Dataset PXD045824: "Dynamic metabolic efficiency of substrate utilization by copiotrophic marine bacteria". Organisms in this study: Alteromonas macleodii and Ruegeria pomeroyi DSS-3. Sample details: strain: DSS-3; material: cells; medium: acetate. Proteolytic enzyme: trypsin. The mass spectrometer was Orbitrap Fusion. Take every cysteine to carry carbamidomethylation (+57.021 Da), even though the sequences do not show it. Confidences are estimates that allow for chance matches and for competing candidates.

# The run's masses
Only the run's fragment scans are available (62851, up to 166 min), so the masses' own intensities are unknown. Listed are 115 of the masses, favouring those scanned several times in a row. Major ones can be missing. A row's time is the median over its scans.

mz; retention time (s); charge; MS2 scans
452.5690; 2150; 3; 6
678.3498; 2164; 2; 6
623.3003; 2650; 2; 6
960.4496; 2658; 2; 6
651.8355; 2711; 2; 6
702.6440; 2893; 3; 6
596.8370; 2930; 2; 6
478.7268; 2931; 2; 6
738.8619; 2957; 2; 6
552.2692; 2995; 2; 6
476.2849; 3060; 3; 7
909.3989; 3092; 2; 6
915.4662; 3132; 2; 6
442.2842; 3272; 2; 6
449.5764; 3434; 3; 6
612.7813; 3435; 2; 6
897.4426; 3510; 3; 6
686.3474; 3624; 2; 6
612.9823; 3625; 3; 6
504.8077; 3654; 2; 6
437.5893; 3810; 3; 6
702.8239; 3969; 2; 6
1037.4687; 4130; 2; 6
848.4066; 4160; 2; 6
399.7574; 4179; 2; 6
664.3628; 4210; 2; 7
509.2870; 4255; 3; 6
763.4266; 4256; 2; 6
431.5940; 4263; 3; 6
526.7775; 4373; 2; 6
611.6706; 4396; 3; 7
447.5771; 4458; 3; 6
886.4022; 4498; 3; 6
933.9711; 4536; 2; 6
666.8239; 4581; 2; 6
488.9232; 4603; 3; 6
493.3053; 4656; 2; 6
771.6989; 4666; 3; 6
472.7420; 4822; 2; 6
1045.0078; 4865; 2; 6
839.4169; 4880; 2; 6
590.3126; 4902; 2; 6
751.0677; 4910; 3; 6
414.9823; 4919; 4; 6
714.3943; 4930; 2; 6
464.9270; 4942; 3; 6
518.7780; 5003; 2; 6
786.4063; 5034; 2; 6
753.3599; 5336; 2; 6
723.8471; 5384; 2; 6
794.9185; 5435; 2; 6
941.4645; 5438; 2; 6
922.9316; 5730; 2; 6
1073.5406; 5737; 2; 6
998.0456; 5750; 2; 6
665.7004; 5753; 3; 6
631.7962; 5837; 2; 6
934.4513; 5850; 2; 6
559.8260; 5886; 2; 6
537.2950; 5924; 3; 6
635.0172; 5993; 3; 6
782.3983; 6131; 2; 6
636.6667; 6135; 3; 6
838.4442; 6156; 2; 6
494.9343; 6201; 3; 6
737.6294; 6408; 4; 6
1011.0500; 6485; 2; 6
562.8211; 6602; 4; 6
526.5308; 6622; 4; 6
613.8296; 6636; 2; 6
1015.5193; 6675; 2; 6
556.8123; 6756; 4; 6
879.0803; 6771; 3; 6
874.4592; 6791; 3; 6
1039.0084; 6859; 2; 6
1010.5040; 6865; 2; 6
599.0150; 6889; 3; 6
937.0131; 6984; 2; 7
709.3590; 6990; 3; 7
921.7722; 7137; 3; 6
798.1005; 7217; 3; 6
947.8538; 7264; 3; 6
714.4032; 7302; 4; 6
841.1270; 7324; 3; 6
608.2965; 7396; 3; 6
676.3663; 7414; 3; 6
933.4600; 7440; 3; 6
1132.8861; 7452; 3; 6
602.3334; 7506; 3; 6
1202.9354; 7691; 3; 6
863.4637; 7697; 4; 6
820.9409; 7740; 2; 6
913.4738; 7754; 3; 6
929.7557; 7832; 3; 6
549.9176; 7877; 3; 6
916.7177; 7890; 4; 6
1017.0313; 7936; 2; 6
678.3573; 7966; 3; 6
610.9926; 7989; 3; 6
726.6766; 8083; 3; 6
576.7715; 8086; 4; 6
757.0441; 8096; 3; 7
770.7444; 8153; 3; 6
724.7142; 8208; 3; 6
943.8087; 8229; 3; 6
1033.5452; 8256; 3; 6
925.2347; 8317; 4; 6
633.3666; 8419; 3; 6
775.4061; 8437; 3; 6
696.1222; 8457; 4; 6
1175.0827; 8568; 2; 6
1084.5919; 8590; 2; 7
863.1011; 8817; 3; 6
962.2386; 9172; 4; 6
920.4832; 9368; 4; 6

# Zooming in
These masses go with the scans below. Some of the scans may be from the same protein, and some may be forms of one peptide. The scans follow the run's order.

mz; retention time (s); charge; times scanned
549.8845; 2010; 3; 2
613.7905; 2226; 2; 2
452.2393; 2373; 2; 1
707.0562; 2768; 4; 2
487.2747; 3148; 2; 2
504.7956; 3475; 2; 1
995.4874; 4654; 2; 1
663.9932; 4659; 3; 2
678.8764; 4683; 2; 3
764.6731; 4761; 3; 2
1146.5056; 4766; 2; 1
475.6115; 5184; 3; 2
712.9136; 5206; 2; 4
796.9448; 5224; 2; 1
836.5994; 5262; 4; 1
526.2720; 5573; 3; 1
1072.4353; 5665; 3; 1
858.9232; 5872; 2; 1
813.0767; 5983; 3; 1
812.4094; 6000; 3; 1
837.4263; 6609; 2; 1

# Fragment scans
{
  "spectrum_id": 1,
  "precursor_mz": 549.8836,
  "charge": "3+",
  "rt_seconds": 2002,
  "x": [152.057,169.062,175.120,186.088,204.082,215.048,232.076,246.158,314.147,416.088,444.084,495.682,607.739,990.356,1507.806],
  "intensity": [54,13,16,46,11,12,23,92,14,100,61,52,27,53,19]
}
Candidates, best first: {"ACGQQIGCDHCDAR": 0.90}
Source protein: Replication restart protein PriA (priA, Q5LNS6)
Peak identities:
y1 +R 175.120
y2 +A 246.158
y8 990.356
y8++ 495.682
b2 +AC 232.076
y10-NH3++ 607.739
a2 204.082
int GQ 186.088
int GQQ 314.147

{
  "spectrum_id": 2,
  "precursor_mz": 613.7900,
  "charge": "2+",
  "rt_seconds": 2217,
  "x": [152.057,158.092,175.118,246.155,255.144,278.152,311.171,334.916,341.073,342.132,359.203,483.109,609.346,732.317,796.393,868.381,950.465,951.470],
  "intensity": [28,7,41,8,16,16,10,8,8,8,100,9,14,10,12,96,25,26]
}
Candidates, best first: {"[-17.0265]-QGAVREEDSPR": 0.90}
Source protein: Replication restart protein PriA (priA, Q5LNS6)
Peak identities:
y1 +R 175.118
y3 +SP 359.203
y6 +EED 732.317
b8 868.381
y1-NH3 158.092
y2-NH3 255.144

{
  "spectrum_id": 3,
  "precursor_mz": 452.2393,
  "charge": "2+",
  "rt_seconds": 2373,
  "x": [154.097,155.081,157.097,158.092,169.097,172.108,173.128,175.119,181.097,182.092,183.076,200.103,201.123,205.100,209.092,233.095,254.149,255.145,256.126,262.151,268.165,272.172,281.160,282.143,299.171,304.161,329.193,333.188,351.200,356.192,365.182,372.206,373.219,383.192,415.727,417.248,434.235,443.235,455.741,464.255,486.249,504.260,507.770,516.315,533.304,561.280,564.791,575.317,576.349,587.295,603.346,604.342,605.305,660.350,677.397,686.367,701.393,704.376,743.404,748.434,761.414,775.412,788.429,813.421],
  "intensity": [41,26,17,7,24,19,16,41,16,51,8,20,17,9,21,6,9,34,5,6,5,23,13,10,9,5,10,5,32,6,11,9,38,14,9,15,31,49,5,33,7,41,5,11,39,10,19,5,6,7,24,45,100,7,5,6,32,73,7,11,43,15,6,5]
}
Candidates, best first: {"QAVTMTPR": 0.99}
Source protein: Iron-sulfur cluster assembly accessory protein (SPO2620, Q5LQ76)
Peak identities:
y1 +R 175.119
y2 +P 272.172
y3 +T 373.219
y4 +M 504.260
y5 +T 605.305
y6 +V 704.376
y7 +A 775.412
b2 +QA 200.103
b3 +V 299.171
y1-NH3 158.092
y2-NH3 255.145
y3-NH3 356.192
y4-H2O 486.249
y5-H2O 587.295
y6-H2O 686.367
b2-H2O 182.092
b2-NH3 183.076
b3-H2O 281.160
b3-NH3 282.143
b4-NH3 383.192
a2 172.108
parent-H2O++ 443.235
int VT-CO 173.128
int VT 201.123
int TM-CO 205.100
int TM 233.095
Apparently also in the isolation window: AAGTSVIER (2+), giving y2 304.161, y3 417.248, y4 516.315, y5 603.346, y7 761.414

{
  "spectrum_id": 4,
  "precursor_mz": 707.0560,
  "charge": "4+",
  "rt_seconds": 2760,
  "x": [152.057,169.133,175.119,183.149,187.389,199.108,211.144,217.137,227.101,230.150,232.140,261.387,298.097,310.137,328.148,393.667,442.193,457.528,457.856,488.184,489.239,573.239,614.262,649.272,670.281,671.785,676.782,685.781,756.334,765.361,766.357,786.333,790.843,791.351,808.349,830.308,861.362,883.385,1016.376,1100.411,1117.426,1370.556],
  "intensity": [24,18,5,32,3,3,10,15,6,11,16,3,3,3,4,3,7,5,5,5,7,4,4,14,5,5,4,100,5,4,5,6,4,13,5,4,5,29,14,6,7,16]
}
Candidates, best first: {"LMCHQCGETKPIPETCPHCGAEGR": 0.99}
Source protein: Replication restart protein PriA (priA, Q5LNS6)
Peak identities:
y1 +R 175.119
y2 +G 232.140
y5 +GAE 489.239
y6 +C 649.272
y7 +H 786.333
y7++ 393.667
y8 +P 883.385
y8++ 442.193
y12 1370.556
y12++ 685.781
y12+++ 457.528
y14++ +PI 790.843
b5 670.281
b6 +C 830.308
b8 +GE 1016.376
b9 +T 1117.426
b11++ +KP 671.785
y12-H2O++ 676.782
b9-NH3 1100.411
b10-H2O++ 614.262
a2 217.137
int PI-CO 183.149
int PE-CO 199.108
int PI 211.144
int PE 227.101
int TK 230.150
int CH 298.097
int PET-H2O 310.137
int PET 328.148
int PETC 488.184

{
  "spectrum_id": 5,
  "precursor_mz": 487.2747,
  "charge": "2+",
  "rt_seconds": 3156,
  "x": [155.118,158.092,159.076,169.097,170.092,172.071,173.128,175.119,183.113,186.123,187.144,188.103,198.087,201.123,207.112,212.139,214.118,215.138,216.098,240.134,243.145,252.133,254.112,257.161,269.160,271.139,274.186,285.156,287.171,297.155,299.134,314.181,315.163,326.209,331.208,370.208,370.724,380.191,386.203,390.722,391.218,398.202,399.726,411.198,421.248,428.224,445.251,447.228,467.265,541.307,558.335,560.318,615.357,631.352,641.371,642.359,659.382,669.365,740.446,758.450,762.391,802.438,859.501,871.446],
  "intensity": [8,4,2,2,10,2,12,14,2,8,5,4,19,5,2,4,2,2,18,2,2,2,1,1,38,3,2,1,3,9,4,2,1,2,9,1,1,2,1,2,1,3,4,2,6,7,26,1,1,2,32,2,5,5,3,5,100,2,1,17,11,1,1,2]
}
Candidates, best first: {"GGTVTLNGVR": 0.99}
Source protein: UPF0173 metal-dependent hydrolase SPO2976 (SPO2976, Q5LP74)
Peak identities:
y1 +R 175.119
y2 +V 274.186
y3 +G 331.208
y4 +N 445.251
y5 +L 558.335
y6 +T 659.382
y7 +V 758.450
y8 +T 859.501
b3 +GGT 216.098
b4 +V 315.163
y1-NH3 158.092
y2-NH3 257.161
y3-NH3 314.181
y4-NH3 428.224
y5-NH3 541.307
y6-H2O 641.371
y6-NH3 642.359
y7-H2O 740.446
y7-H2O++ 370.724
y8-H2O++ 421.248
b3-H2O 198.087
b4-H2O 297.155
b5-H2O 398.202
a3 188.103
a4 287.171
int GT 159.076
int NG 172.071
int TV-CO 173.128
int TV-H2O 183.113
int TL-CO 187.144
int TV 201.123
int TL 215.138
int NGV 271.139
int LNG 285.156
int TLNG 386.203

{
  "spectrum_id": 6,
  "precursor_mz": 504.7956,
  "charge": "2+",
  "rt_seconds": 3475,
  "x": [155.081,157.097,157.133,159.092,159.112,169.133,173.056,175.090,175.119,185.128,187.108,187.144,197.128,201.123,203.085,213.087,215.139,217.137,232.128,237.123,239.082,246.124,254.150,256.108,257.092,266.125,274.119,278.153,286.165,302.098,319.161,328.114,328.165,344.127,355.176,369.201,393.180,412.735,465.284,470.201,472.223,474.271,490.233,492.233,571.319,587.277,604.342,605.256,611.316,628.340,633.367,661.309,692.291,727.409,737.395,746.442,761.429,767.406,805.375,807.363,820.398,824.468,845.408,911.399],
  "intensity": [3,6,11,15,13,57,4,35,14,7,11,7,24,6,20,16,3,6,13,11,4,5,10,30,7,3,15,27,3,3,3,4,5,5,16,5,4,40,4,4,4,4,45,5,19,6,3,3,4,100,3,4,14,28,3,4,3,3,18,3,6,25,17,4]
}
Candidates, best first: {"LAPVGPGIER": 0.99}
Source protein: Replication restart protein PriA (priA, Q5LNS6)
Peak identities:
y1 +R 175.119
y4 +GIE 474.271
y5 +P 571.319
y5++ 286.165
y6 +G 628.340
y7 +V 727.409
y8 +P 824.468
y8++ 412.735
b2 +LA 185.128
y6-NH3 611.316
a2 157.133
int PVG 254.150

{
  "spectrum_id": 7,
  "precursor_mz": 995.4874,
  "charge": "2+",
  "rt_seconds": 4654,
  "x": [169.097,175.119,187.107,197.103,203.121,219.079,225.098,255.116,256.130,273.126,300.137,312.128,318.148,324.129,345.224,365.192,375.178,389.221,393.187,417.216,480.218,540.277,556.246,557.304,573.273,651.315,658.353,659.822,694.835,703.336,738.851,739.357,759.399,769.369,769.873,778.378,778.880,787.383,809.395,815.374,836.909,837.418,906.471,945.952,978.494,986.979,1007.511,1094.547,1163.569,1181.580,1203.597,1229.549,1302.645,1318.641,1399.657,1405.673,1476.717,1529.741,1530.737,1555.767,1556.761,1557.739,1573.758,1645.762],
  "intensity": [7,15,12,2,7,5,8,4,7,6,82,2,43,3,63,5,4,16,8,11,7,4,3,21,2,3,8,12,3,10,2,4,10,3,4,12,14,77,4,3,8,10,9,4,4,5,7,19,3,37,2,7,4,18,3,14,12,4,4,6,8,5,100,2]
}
Candidates, best first: {"VSMVPASHSSTFTTPDGLR": 0.99}
Source protein: UPF0173 metal-dependent hydrolase SPO2976 (SPO2976, Q5LP74)
Peak identities:
y1 +R 175.119
y3 +GL 345.224
y5 +PD 557.304
y6 +T 658.353
y7 +T 759.399
y8 +F 906.471
y9 +T 1007.511
y10 +S 1094.547
y11 +S 1181.580
y12 +H 1318.641
y12++ 659.822
y13 +S 1405.673
y13++ 703.336
y14 +A 1476.717
y14++ 738.851
y15 +P 1573.758
y15++ 787.383
y16++ +V 836.909
y18++ +SM 945.952
b2 +VS 187.107
b3 +M 318.148
b4 +V 417.216
b8 809.395
b15 1530.737
b16 +D 1645.762
y5-NH3 540.277
y11-H2O 1163.569
y12-NH3++ 651.315
y15-H2O++ 778.378
b2-H2O 169.097
b3-H2O 300.137
a4 389.221
parent-NH3++ 986.979
int SH-CO 197.103
int SM 219.079
int SH 225.098
int PAS 256.130
int SHS 312.128
int PASH 393.187
int PASHS 480.218
y15-H2O++ 13C 778.880
y16++ 13C 837.418

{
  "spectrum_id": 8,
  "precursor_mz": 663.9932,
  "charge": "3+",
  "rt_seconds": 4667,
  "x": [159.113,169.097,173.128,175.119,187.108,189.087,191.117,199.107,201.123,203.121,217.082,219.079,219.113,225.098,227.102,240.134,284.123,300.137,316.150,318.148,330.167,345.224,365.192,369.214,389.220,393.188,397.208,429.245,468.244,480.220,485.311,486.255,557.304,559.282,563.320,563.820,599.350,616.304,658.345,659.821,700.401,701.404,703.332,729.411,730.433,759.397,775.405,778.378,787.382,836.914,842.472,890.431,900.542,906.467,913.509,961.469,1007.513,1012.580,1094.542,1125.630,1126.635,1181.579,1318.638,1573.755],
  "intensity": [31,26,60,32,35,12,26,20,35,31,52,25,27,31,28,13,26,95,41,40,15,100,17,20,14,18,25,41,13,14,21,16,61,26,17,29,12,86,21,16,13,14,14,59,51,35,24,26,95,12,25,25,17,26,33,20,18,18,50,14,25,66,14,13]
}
Same neutral mass as scan 7, in a different charge state and at about the same time. The peaks in common include scan 7's y10, y11, y12, y12++, y13++, y15, y15++ and y16++.
Candidates, best first: {"VSMVPASHSSTFTTPDGLR": 0.99}
Source protein: UPF0173 metal-dependent hydrolase SPO2976 (SPO2976, Q5LP74)
Peak identities:
y1 +R 175.119
y3 +GL 345.224
y5 +PD 557.304
y6 +T 658.345
y7 +T 759.397
y8 +F 906.467
y9 +T 1007.513
y10 +S 1094.542
y11 +S 1181.579
y12 +H 1318.638
y12++ 659.821
y13++ +S 703.332
y15 +PA 1573.755
y15++ 787.382
y16++ +V 836.914
b2 +VS 187.108
b3 +M 318.148
y15-H2O++ 778.378
b2-H2O 169.097
b3-H2O 300.137
a2 159.113
int ST 189.087
int TP 199.107
int SM 219.079
int SH 225.098
int PASH 393.188
int PASHS 480.220

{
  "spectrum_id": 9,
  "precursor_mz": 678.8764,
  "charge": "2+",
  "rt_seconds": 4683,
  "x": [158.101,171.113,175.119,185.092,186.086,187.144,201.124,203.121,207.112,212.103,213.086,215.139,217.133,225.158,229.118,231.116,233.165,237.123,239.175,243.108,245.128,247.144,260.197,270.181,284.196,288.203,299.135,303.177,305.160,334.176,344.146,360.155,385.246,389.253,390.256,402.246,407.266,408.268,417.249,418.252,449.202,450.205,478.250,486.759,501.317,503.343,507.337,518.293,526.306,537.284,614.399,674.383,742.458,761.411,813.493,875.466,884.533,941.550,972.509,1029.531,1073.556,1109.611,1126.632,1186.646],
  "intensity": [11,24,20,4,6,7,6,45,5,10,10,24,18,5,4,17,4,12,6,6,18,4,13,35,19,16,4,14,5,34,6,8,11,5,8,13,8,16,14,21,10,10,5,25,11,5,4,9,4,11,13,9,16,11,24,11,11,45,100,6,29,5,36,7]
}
Candidates, best first: {"MVGQGAAQLVVGAR": 0.99}
Source protein: Replication restart protein PriA (priA, Q5LNS6)
Peak identities:
y1 +R 175.119
y3 +GA 303.177
y4 +V 402.246
y5 +V 501.317
y6 +L 614.399
y7 +Q 742.458
y8 +A 813.493
y9 +A 884.533
y10 +G 941.550
y12 +GQ 1126.632
b2 +MV 231.116
y12-NH3 1109.611
a2 203.121
int GQG 243.108
Apparently also in the isolation window: GIITPNSGVTELR (2+), giving b2 171.113, b3 284.196, y2 288.203, b4 385.246, y4 518.293, y6 674.383, y7 761.411, y9 972.509, y10 1073.556, y11 1186.646

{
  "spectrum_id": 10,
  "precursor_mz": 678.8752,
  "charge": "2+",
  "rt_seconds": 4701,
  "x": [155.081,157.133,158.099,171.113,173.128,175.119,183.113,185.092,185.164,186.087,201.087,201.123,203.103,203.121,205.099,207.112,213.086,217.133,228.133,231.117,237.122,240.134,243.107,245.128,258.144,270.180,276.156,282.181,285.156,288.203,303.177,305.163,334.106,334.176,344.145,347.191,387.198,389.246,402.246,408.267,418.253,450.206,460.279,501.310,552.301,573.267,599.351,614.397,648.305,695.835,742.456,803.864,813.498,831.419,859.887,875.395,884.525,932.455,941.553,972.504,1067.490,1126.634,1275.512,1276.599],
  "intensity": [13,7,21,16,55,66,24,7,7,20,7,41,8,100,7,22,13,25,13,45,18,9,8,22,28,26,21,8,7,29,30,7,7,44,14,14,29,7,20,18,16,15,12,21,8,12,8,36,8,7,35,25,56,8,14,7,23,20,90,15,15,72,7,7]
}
The same precursor as scan 9 and at about the same time. The peaks in common include that scan's y4, y5, y6, y7, y8, y9, y10 and y12.
Candidates, best first: {"MVGQGAAQLVVGAR": 0.99}
Source protein: Replication restart protein PriA (priA, Q5LNS6)
Peak identities:
y1 +R 175.119
y3 +GA 303.177
y4 +V 402.246
y5 +V 501.310
y6 +L 614.397
y7 +Q 742.456
y8 +A 813.498
y9 +A 884.525
y10 +G 941.553
y12 +GQ 1126.634
b2 +MV 231.117
a2 203.121
int GQ 186.087
int VGA 228.133
int GQG 243.107
int VGQ 285.156

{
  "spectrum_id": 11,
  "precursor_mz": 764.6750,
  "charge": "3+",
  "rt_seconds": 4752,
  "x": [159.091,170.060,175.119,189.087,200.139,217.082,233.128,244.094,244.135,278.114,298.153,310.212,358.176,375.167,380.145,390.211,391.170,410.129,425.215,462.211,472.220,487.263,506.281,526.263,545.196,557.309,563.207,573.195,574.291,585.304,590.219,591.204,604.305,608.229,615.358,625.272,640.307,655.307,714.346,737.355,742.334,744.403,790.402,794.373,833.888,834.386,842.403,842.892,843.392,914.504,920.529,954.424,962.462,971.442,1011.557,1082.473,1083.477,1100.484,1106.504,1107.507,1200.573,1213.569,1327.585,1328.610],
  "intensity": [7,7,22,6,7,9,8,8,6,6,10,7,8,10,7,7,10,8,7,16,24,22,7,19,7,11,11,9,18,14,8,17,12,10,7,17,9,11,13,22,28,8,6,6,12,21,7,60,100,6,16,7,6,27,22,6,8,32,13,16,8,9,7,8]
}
Candidates, best first: {"SGNEGYPPYNIEQTSETSYR": 0.99}
Source protein: Heat shock protein, Hsp20 family (SPO0895, Q5LV07)
Peak identities:
y1 +R 175.119
y3 +SY 425.215
y4 +T 526.263
y5 +E 655.307
y6 +S 742.334
y7 +T 843.392
y8 +Q 971.442
y9 +E 1100.484
y10 +I 1213.569
y13++ +PYN 794.373
y14++ +P 842.892
b6 608.229
y8-NH3 954.424
y9-H2O 1082.473
y14-H2O++ 833.888
y14-NH3++ 834.386
b6-H2O 590.219
b6-NH3 591.204
int TS 189.087
int NE 244.094
int YN 278.114
int YPP 358.176
int PYN 375.167
int PPYN 472.220
int PPYNI 585.304
int PPYNIE 714.346
y9-H2O 13C 1083.477
Apparently also in the isolation window: SEYLHAVHVQDPGLEAGQIAR (3+), giving b2 217.082, b3 380.145, y6 615.358, y7 744.403, y9 914.504, y10 1011.557

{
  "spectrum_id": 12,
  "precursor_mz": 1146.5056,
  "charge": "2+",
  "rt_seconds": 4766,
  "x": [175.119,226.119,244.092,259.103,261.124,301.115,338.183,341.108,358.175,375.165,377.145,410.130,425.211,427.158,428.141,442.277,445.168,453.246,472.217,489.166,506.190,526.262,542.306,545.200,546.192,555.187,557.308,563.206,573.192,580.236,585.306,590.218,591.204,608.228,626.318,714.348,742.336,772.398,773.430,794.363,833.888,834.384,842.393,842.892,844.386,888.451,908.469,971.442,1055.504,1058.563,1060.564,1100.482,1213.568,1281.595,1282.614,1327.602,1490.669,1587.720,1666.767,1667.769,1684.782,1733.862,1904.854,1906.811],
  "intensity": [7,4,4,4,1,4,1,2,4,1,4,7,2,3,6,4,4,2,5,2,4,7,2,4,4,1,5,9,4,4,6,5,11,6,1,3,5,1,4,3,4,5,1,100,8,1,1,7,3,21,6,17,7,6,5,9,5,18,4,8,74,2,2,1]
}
Same neutral mass as scan 11, at another charge and at about the same time. The peaks in common include scan 11's y3, y4, y6, y8, y9, y10, y13++ and y14++.
Candidates, best first: {"SGNEGYPPYNIEQTSETSYR": 0.99}
Source protein: Heat shock protein, Hsp20 family (SPO0895, Q5LV07)
Peak identities:
y1 +R 175.119
y2 +Y 338.183
y3 +S 425.211
y4 +T 526.262
y6 +SE 742.336
y8 +QT 971.442
y9 +E 1100.482
y10 +I 1213.568
y11 +N 1327.602
y12 +Y 1490.669
y13 +P 1587.720
y13++ 794.363
y14 +P 1684.782
y14++ 842.892
y16 +GY 1904.854
b3 +SGN 259.103
b5 +EG 445.168
b6 +Y 608.228
y14-H2O 1666.767
y14-NH3 1667.769
y14-H2O++ 833.888
y14-NH3++ 834.384
b5-H2O 427.158
b5-NH3 428.141
b6-H2O 590.218
b6-NH3 591.204
a6 580.236
int NE 244.092
int YP 261.124
int GNE 301.115
int YPP 358.175
int PYN 375.165
int PPYN 472.217
int PPYNIE 714.348

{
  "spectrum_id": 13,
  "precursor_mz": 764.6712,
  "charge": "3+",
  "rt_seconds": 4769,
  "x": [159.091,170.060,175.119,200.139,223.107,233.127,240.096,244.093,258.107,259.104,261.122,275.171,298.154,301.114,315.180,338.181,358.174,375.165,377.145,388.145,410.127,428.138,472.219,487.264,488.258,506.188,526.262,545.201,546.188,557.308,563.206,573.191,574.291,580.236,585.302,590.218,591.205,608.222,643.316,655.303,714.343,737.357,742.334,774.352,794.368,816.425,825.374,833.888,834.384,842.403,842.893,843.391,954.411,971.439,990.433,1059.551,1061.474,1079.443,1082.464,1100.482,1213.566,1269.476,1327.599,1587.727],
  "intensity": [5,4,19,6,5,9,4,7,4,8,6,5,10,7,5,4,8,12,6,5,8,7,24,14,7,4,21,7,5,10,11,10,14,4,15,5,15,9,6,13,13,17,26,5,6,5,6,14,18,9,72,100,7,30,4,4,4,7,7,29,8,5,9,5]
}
Same neutral mass as scan 12, at another charge and at about the same time. Shared peaks include scan 12's y6, y8, y9, y10, y11, y13, y13++ and y14++.
Candidates, best first: {"SGNEGYPPYNIEQTSETSYR": 0.99}
Source protein: Heat shock protein, Hsp20 family (SPO0895, Q5LV07)
Peak identities:
y1 +R 175.119
y2 +Y 338.181
y4 +TS 526.262
y5 +E 655.303
y6 +S 742.334
y7 +T 843.391
y8 +Q 971.439
y9 +E 1100.482
y10 +I 1213.566
y11 +N 1327.599
y13 +PY 1587.727
y13++ 794.368
y14++ +P 842.893
b3 +SGN 259.104
b4 +E 388.145
b10 1079.443
y7-H2O 825.374
y8-NH3 954.411
y9-H2O 1082.464
y14-H2O++ 833.888
y14-NH3++ 834.384
b5-NH3 428.138
b6-H2O 590.218
b6-NH3 591.205
int YP-CO 233.127
int EQ-H2O 240.096
int NE 244.093
int EQ 258.107
int YP 261.122
int GNE 301.114
int YPP 358.174
int PYN 375.165
int PPYN 472.219
int PPYNI 585.302
int PPYNIE 714.343

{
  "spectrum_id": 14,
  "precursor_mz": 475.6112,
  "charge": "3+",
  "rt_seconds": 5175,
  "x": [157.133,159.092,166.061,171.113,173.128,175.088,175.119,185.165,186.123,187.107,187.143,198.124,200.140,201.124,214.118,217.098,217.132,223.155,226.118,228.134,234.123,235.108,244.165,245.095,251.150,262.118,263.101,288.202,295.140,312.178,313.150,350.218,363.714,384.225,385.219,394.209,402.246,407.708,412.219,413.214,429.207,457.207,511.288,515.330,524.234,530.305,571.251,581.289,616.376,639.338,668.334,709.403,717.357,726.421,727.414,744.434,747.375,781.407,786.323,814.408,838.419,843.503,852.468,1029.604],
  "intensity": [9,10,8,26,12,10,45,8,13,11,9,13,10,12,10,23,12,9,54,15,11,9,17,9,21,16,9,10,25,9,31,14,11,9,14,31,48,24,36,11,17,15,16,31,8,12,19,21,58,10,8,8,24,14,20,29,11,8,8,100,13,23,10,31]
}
Candidates, best first: {"AVPQSVVQTINIR": 0.99}
Source protein: Heat shock protein, Hsp20 family (SPO0895, Q5LV07)
Peak identities:
y1 +R 175.119
y2 +I 288.202
y3 +N 402.246
y4 +I 515.330
y5 +T 616.376
y6 +Q 744.434
y7 +V 843.503
y9 +SV 1029.604
b2 +AV 171.113
y3-NH3 385.219
y6-H2O 726.421
y6-NH3 727.414
y6-H2O++ 363.714
int PQS-H2O 295.140
int PQS 313.150
int VPQS 412.219
int PQSVV 511.288

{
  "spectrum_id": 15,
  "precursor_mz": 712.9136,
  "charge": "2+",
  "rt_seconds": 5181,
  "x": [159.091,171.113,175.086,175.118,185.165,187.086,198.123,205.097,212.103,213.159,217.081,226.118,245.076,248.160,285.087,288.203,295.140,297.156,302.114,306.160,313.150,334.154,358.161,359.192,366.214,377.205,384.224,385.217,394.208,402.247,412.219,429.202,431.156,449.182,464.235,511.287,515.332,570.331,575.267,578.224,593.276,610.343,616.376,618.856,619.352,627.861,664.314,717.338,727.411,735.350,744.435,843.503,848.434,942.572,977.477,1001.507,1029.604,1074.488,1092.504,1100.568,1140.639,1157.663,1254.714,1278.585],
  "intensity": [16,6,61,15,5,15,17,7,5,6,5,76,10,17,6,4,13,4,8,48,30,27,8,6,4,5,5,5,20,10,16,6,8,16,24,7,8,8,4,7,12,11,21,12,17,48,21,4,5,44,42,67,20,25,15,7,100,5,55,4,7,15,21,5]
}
Same neutral mass as scan 14, in a different charge state and at about the same time. The peaks in common include scan 14's y1, y2, y3, y4, y5, y6, y7 and y9.
Candidates, best first: {"AVPQSVVQTINIR": 0.99}
Source protein: Heat shock protein, Hsp20 family (SPO0895, Q5LV07)
Peak identities:
y1 +R 175.118
y2 +I 288.203
y3 +N 402.247
y4 +I 515.332
y5 +T 616.376
y6 +Q 744.435
y7 +V 843.503
y8 +V 942.572
y9 +S 1029.604
y10 +Q 1157.663
y11 +P 1254.714
y11++ 627.861
b2 +AV 171.113
y3-NH3 385.217
y6-NH3 727.411
y10-NH3 1140.639
y10-H2O++ 570.331
y11-H2O++ 618.856
y11-NH3++ 619.352
int PQS-H2O 295.140
int PQS 313.150
int VPQS 412.219
int PQSVV 511.287
Apparently also in the isolation window: FWDEIAAESETK (2+), giving y2 248.160, b2 334.154, y3 377.205, b3 449.182, y4 464.235, b4 578.224, y5 593.276, y6 664.314, y7 735.350, y8 848.434, y9 977.477, y10 1092.504, y11 1278.585

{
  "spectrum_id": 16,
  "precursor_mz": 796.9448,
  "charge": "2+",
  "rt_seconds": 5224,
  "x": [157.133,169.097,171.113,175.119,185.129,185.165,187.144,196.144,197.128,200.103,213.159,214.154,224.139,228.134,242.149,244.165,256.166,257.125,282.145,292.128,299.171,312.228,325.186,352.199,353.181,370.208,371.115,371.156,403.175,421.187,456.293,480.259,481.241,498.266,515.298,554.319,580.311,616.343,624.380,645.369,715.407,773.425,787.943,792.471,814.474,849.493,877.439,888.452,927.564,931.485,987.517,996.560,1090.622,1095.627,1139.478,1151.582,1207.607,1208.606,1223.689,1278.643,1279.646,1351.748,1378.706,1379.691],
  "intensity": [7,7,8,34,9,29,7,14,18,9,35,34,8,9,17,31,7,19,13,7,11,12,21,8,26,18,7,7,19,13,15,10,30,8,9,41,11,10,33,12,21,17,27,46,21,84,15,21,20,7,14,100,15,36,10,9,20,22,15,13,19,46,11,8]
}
Candidates, best first: {"QIGAQVFGPAPAPIAR": 0.99}
Source protein: Replication restart protein PriA (priA, Q5LNS6)
Peak identities:
y1 +R 175.119
y4 +PIA 456.293
y6 +PA 624.380
y8 +PA 792.471
y9 +G 849.493
y10 +F 996.560
y11 +V 1095.627
y12 +Q 1223.689
y14 +GA 1351.748
b2 +QI 242.149
b3 +G 299.171
b4 +A 370.208
b5 +Q 498.266
b2-H2O 224.139
b3-NH3 282.145
b4-H2O 352.199
b4-NH3 353.181
b5-H2O 480.259
b5-NH3 481.241
b6-NH3 580.311
a2 214.154
parent-H2O++ 787.943
int IA-CO 157.133
int PA 169.097
int IG 171.113
int IA 185.129
int AQ 200.103
int QV 228.134
int GAQ 257.125
Apparently also in the isolation window: LVVAGYVDQGGSGIVR (2+), giving b2 213.159, b3 312.228, y7 645.369, y8 773.425, y9 888.452, y10 987.517, y12 1207.607, y13 1278.643

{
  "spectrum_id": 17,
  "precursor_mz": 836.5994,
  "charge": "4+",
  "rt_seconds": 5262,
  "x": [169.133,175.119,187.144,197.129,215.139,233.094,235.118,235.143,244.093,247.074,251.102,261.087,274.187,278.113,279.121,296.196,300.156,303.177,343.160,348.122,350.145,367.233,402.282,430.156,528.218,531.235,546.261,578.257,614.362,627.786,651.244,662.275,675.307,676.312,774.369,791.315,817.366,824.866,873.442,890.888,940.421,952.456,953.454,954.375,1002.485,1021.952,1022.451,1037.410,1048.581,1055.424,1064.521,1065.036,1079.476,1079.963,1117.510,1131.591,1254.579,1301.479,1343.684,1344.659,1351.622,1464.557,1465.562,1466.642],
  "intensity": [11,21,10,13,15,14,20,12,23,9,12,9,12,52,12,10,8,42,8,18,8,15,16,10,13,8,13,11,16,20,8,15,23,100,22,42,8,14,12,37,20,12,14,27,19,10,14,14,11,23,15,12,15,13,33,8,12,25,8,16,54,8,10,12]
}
Candidates, best first: {"KGGCAGMEYTMDYVDQADPHDEVVEQDGAR": 0.99}
Source protein: Iron-sulfur cluster assembly accessory protein (SPO2620, Q5LQ76)
Peak identities:
y1 +R 175.119
y3 +GA 303.177
y5 +QD 546.261
y6 +E 675.307
y7 +V 774.369
y8 +V 873.442
y9 +E 1002.485
y10 +D 1117.510
y11 +H 1254.579
y11++ 627.786
y12 +P 1351.622
y12++ 676.312
y13 +D 1466.642
y16++ +DQA 890.888
y17++ +V 940.421
y18++ +Y 1021.952
y19++ +D 1079.476
b6 531.235
b7 +M 662.275
b8 +E 791.315
b9 +Y 954.375
b10 +T 1055.424
b10++ 528.218
b12 +MD 1301.479
b12++ 651.244
b13 +Y 1464.557
y15-NH3++ 824.866
b10-H2O 1037.410
int TM 233.094
int PH 235.118
int DQ 244.093
int MD 247.074
int VDQ 343.160
int TMD 348.122
int DPH 350.145
int DQAD 430.156
int PHDEV 578.257
y18++ 13C 1022.451
b13 13C 1465.562

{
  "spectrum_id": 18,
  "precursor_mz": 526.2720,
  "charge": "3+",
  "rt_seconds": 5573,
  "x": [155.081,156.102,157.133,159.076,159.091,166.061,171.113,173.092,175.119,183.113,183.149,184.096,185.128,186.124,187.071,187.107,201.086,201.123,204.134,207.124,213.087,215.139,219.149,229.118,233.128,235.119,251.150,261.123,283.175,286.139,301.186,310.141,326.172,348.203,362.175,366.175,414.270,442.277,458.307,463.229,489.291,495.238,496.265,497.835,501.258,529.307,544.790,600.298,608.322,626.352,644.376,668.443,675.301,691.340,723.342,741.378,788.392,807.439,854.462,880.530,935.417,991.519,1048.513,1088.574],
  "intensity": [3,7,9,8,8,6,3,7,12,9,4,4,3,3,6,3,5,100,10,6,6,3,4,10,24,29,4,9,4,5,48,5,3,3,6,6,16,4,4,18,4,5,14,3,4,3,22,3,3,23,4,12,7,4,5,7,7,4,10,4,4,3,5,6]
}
Candidates, best first: {"DLPYPHLDPDLPGK": 0.99}
Source protein: Replication restart protein PriA (priA, Q5LNS6)
Peak identities:
y2 +GK 204.134
y3 +P 301.186
y4 +L 414.270
y6 +PD 626.352
y7 +D 741.378
y8 +L 854.462
y9 +H 991.519
y9++ 496.265
y10 +P 1088.574
y10++ 544.790
b2 +DL 229.118
b3 +P 326.172
b6 +YPH 723.342
b6++ 362.175
b9 +LDP 1048.513
y2-H2O 186.124
y2-NH3 187.107
y3-H2O 283.175
a2 201.123
int PG 155.081
int PH-CO 207.124
int DP 213.087
int PY-CO 233.128
int PH 235.119
int HL 251.150
int PY 261.123
int PHL 348.203
int HLD 366.175
int PHLD 463.229
int PYPH 495.238
int PYPHL 608.322

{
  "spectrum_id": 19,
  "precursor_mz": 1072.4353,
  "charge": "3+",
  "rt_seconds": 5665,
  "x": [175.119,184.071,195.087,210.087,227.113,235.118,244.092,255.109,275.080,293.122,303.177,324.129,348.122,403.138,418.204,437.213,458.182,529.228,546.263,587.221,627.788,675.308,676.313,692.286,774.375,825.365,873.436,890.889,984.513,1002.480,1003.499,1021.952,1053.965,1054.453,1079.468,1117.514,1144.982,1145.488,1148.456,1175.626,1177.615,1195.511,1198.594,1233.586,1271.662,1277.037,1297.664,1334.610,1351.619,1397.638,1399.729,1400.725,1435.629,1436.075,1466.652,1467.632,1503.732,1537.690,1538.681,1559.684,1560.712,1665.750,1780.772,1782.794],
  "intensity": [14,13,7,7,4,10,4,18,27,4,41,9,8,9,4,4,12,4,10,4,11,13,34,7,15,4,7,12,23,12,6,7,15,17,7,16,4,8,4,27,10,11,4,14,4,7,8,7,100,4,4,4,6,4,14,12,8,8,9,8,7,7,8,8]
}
Relative to scan 17, this peptide measures about 128.08 Da lighter. Recurring here: that scan's y10, y11++, y12, y12++, y13, y16++, y18++ and y19++.
Candidates, best first: {"GGCAGMEYTMDYVDQADPHDEVVEQDGAR": 0.99}
Source protein: Iron-sulfur cluster assembly accessory protein (SPO2620, Q5LQ76)
Peak identities:
y1 +R 175.119
y3 +GA 303.177
y4 +D 418.204
y5 +Q 546.263
y6 +E 675.308
y7 +V 774.375
y8 +V 873.436
y9 +E 1002.480
y10 +D 1117.514
y11++ +H 627.788
y12 +P 1351.619
y12++ 676.313
y13 +D 1466.652
y14 +A 1537.690
y15 +Q 1665.750
y16 +D 1780.772
y16++ 890.889
y18++ +YV 1021.952
y19++ +D 1079.468
y20++ +M 1144.982
y21++ +T 1195.511
y22++ +Y 1277.037
b3 +GGC 275.080
b5 +AG 403.138
y5-NH3 529.228
y12-NH3 1334.610
int PH 235.118
int DQ 244.092
int TMD 348.122
y20++ 13C 1145.488
y14 13C 1538.681

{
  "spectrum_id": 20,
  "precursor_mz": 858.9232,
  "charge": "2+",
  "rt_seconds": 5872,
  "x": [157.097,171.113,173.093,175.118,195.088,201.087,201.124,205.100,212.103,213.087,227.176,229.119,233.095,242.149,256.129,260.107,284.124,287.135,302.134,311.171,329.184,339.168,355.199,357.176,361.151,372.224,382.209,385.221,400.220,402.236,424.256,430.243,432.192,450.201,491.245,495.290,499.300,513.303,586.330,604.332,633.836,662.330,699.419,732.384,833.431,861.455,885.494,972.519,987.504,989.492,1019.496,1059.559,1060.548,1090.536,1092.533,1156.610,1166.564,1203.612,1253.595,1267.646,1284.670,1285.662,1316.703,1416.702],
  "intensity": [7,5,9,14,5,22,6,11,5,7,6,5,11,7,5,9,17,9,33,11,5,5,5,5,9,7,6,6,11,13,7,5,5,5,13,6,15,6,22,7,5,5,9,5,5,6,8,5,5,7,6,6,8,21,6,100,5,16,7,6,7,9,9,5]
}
Candidates, best first: {"AETMQPSSWISPNLR": 0.99}
Source protein: Replication restart protein PriA (priA, Q5LNS6)
Peak identities:
y1 +R 175.118
y4 +PNL 499.300
y5 +S 586.330
y6 +I 699.419
y7 +W 885.494
y8 +S 972.519
y9 +S 1059.559
y10 +P 1156.610
y11 +Q 1284.670
b2 +AE 201.087
b3 +T 302.134
y3-NH3 385.221
y11-NH3 1267.646
y11-H2O++ 633.836
b3-H2O 284.124
a2 173.093
int IS 201.124
int TM-CO 205.100
int PN 212.103
int TM 233.095
int MQ 260.107
int TMQ 361.151

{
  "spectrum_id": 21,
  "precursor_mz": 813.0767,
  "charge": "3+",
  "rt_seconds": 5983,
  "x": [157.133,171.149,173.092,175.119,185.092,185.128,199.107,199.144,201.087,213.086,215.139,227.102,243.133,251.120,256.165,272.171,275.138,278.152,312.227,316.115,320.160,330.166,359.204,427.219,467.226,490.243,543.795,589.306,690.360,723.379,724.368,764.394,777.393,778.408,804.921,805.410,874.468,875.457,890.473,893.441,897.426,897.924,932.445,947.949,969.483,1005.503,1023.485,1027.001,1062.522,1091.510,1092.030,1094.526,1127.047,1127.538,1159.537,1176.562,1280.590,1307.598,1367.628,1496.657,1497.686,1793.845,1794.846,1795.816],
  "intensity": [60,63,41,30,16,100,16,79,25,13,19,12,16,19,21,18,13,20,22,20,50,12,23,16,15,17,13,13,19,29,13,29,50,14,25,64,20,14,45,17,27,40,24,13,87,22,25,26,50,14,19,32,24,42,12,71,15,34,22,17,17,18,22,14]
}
Candidates, best first: {"VVLASATPSLESWANADAGKYER with an M+2 precursor": 0.99}
Source protein: Replication restart protein PriA (priA, Q5LNS6)
Peak identities:
y1 +R 175.119
y3 +YE 467.226
y6 +AGK 723.379
y9 +NAD 1023.485
y10 +A 1094.526
y11 +W 1280.590
y12 +S 1367.628
y13 +E 1496.657
y16 +PSL 1793.845
y16++ 897.426
y17++ +T 947.949
y19++ +SA 1027.001
y20++ +A 1062.522
b2 +VV 199.144
b3 +L 312.227
a2 171.149
int SLE 330.166
int PSLE 427.219
y16++ 13C 897.924
y16 13C 1794.846

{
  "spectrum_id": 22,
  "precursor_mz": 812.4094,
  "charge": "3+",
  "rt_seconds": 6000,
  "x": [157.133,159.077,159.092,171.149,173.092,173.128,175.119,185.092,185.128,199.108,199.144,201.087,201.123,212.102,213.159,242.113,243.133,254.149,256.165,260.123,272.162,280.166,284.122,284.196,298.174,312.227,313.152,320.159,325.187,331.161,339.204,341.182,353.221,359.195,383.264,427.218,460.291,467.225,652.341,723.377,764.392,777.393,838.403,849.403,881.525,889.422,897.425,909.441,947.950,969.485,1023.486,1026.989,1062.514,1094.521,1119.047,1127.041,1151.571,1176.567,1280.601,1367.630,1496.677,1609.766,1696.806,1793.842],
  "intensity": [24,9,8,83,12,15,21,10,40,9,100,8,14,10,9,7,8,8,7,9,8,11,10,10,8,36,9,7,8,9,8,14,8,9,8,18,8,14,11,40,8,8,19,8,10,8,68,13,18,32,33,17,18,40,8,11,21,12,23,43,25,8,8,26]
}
Candidates, best first: {"VVLASATPSLESWANADAGKYER": 0.99}
Source protein: Replication restart protein PriA (priA, Q5LNS6)
Peak identities:
y1 +R 175.119
y3 +YE 467.225
y5 +GK 652.341
y6 +A 723.377
y7 +D 838.403
y8 +A 909.441
y9 +N 1023.486
y10 +A 1094.521
y11 +W 1280.601
y12 +S 1367.630
y13 +E 1496.677
y14 +L 1609.766
y16 +PS 1793.842
y16++ 897.425
y17++ +T 947.950
y19++ +SA 1026.989
y21++ +LA 1119.047
b2 +VV 199.144
b3 +L 312.227
b4 +A 383.264
a2 171.149
int LA-CO 157.133
int AS 159.077
int AT 173.092
int SL-CO 173.128
int PS 185.092
int LA 185.128
int TP 199.108
int SL 201.123
int VL 213.159
int SAT-H2O 242.113
int LE 243.133
int LAS-H2O 254.149
int SAT 260.123
int LAS 272.162
int PSL-H2O 280.166
int VLA 284.196
int PSL 298.174
int ASAT 331.161
int PSLE 427.218
W immonium 159.092

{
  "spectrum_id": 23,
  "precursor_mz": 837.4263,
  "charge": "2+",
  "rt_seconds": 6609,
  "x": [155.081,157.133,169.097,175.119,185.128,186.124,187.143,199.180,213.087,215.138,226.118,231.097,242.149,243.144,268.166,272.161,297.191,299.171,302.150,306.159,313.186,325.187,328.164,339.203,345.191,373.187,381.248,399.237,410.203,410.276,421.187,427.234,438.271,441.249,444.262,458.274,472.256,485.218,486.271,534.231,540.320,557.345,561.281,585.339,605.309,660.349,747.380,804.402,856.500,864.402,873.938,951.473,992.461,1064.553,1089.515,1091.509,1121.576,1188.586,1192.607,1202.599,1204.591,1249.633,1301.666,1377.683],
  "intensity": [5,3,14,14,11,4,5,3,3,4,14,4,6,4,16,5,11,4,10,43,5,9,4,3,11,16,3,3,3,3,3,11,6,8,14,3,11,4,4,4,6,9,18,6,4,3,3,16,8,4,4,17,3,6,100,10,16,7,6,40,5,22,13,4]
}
Candidates, best first: {"FGPAVLPQMQAIDMR": 0.99}
Source protein: Replication restart protein PriA (priA, Q5LNS6)
Peak identities:
y1 +R 175.119
y2 +M 306.159
y3 +D 421.187
y5 +AI 605.309
y7 +MQ 864.402
y8 +Q 992.461
y9 +P 1089.515
y10 +L 1202.599
y11 +V 1301.666
b3 +FGP 302.150
b4 +A 373.187
b5 +V 472.256
b6 +L 585.339
a4 345.191
a5 444.262
a6 557.345
int GP 155.081
int AI-CO 157.133
int PA 169.097
int AI 185.128
int PQ 226.118
int PAV 268.166
int QAI 313.186
int GPAV 325.187
int LPQ 339.203
int PAVL 381.248
int VLPQ 438.271
int PQMQ 485.218

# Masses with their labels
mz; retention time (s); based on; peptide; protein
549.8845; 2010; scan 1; ACGQQIGCDHCDAR; priA
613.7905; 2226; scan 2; [-17.0265]-QGAVREEDSPR; priA
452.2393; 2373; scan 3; QAVTMTPR; Iron-sulfur cluster assembly accessory protein (Q5LQ76)
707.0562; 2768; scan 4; LMCHQCGETKPIPETCPHCGAEGR; priA
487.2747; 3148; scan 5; GGTVTLNGVR; SPO2976
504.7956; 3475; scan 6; LAPVGPGIER; priA
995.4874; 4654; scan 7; VSMVPASHSSTFTTPDGLR; SPO2976
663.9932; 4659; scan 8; VSMVPASHSSTFTTPDGLR; SPO2976
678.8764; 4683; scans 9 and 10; MVGQGAAQLVVGAR; priA
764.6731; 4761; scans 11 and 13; SGNEGYPPYNIEQTSETSYR; Heat shock protein, Hsp20 family (Q5LV07)
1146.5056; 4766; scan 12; SGNEGYPPYNIEQTSETSYR; Heat shock protein, Hsp20 family (Q5LV07)
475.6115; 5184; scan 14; AVPQSVVQTINIR; Heat shock protein, Hsp20 family (Q5LV07)
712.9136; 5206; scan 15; AVPQSVVQTINIR; Heat shock protein, Hsp20 family (Q5LV07)
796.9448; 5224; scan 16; QIGAQVFGPAPAPIAR; priA
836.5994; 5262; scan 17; KGGCAGMEYTMDYVDQADPHDEVVEQDGAR; Iron-sulfur cluster assembly accessory protein (Q5LQ76)
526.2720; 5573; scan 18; DLPYPHLDPDLPGK; priA
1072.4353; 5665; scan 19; GGCAGMEYTMDYVDQADPHDEVVEQDGAR; Iron-sulfur cluster assembly accessory protein (Q5LQ76)
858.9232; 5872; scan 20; AETMQPSSWISPNLR; priA
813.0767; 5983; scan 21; VVLASATPSLESWANADAGKYER with an M+2 precursor; priA
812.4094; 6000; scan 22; VVLASATPSLESWANADAGKYER; priA
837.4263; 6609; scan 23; FGPAVLPQMQAIDMR; priA

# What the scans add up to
- Scans 1, 2, 4, 6, 9, 10, 16, 18, 20, 21, 22 and 23: 10 peptides of Replication restart protein PriA (priA, Q5LNS6). These scans cover residues 176-200, 296-309, 357-379, 386-415, 445-458, 468-501 and 673-688 of its 736 residues.
- Scans 3, 17 and 19: 3 peptides of Iron-sulfur cluster assembly accessory protein (SPO2620, Q5LQ76). These scans cover residues 12-19 and 42-71 of its 124 residues.
- Scans 5, 7 and 8: 2 peptides of UPF0173 metal-dependent hydrolase SPO2976 (SPO2976, Q5LP74). These scans cover residues 95-123 of its 230 residues.
- Scans 11, 12, 13, 14 and 15: 2 peptides of Heat shock protein, Hsp20 family (SPO0895, Q5LV07). These scans cover residues 28-47 and 123-135 of its 137 residues.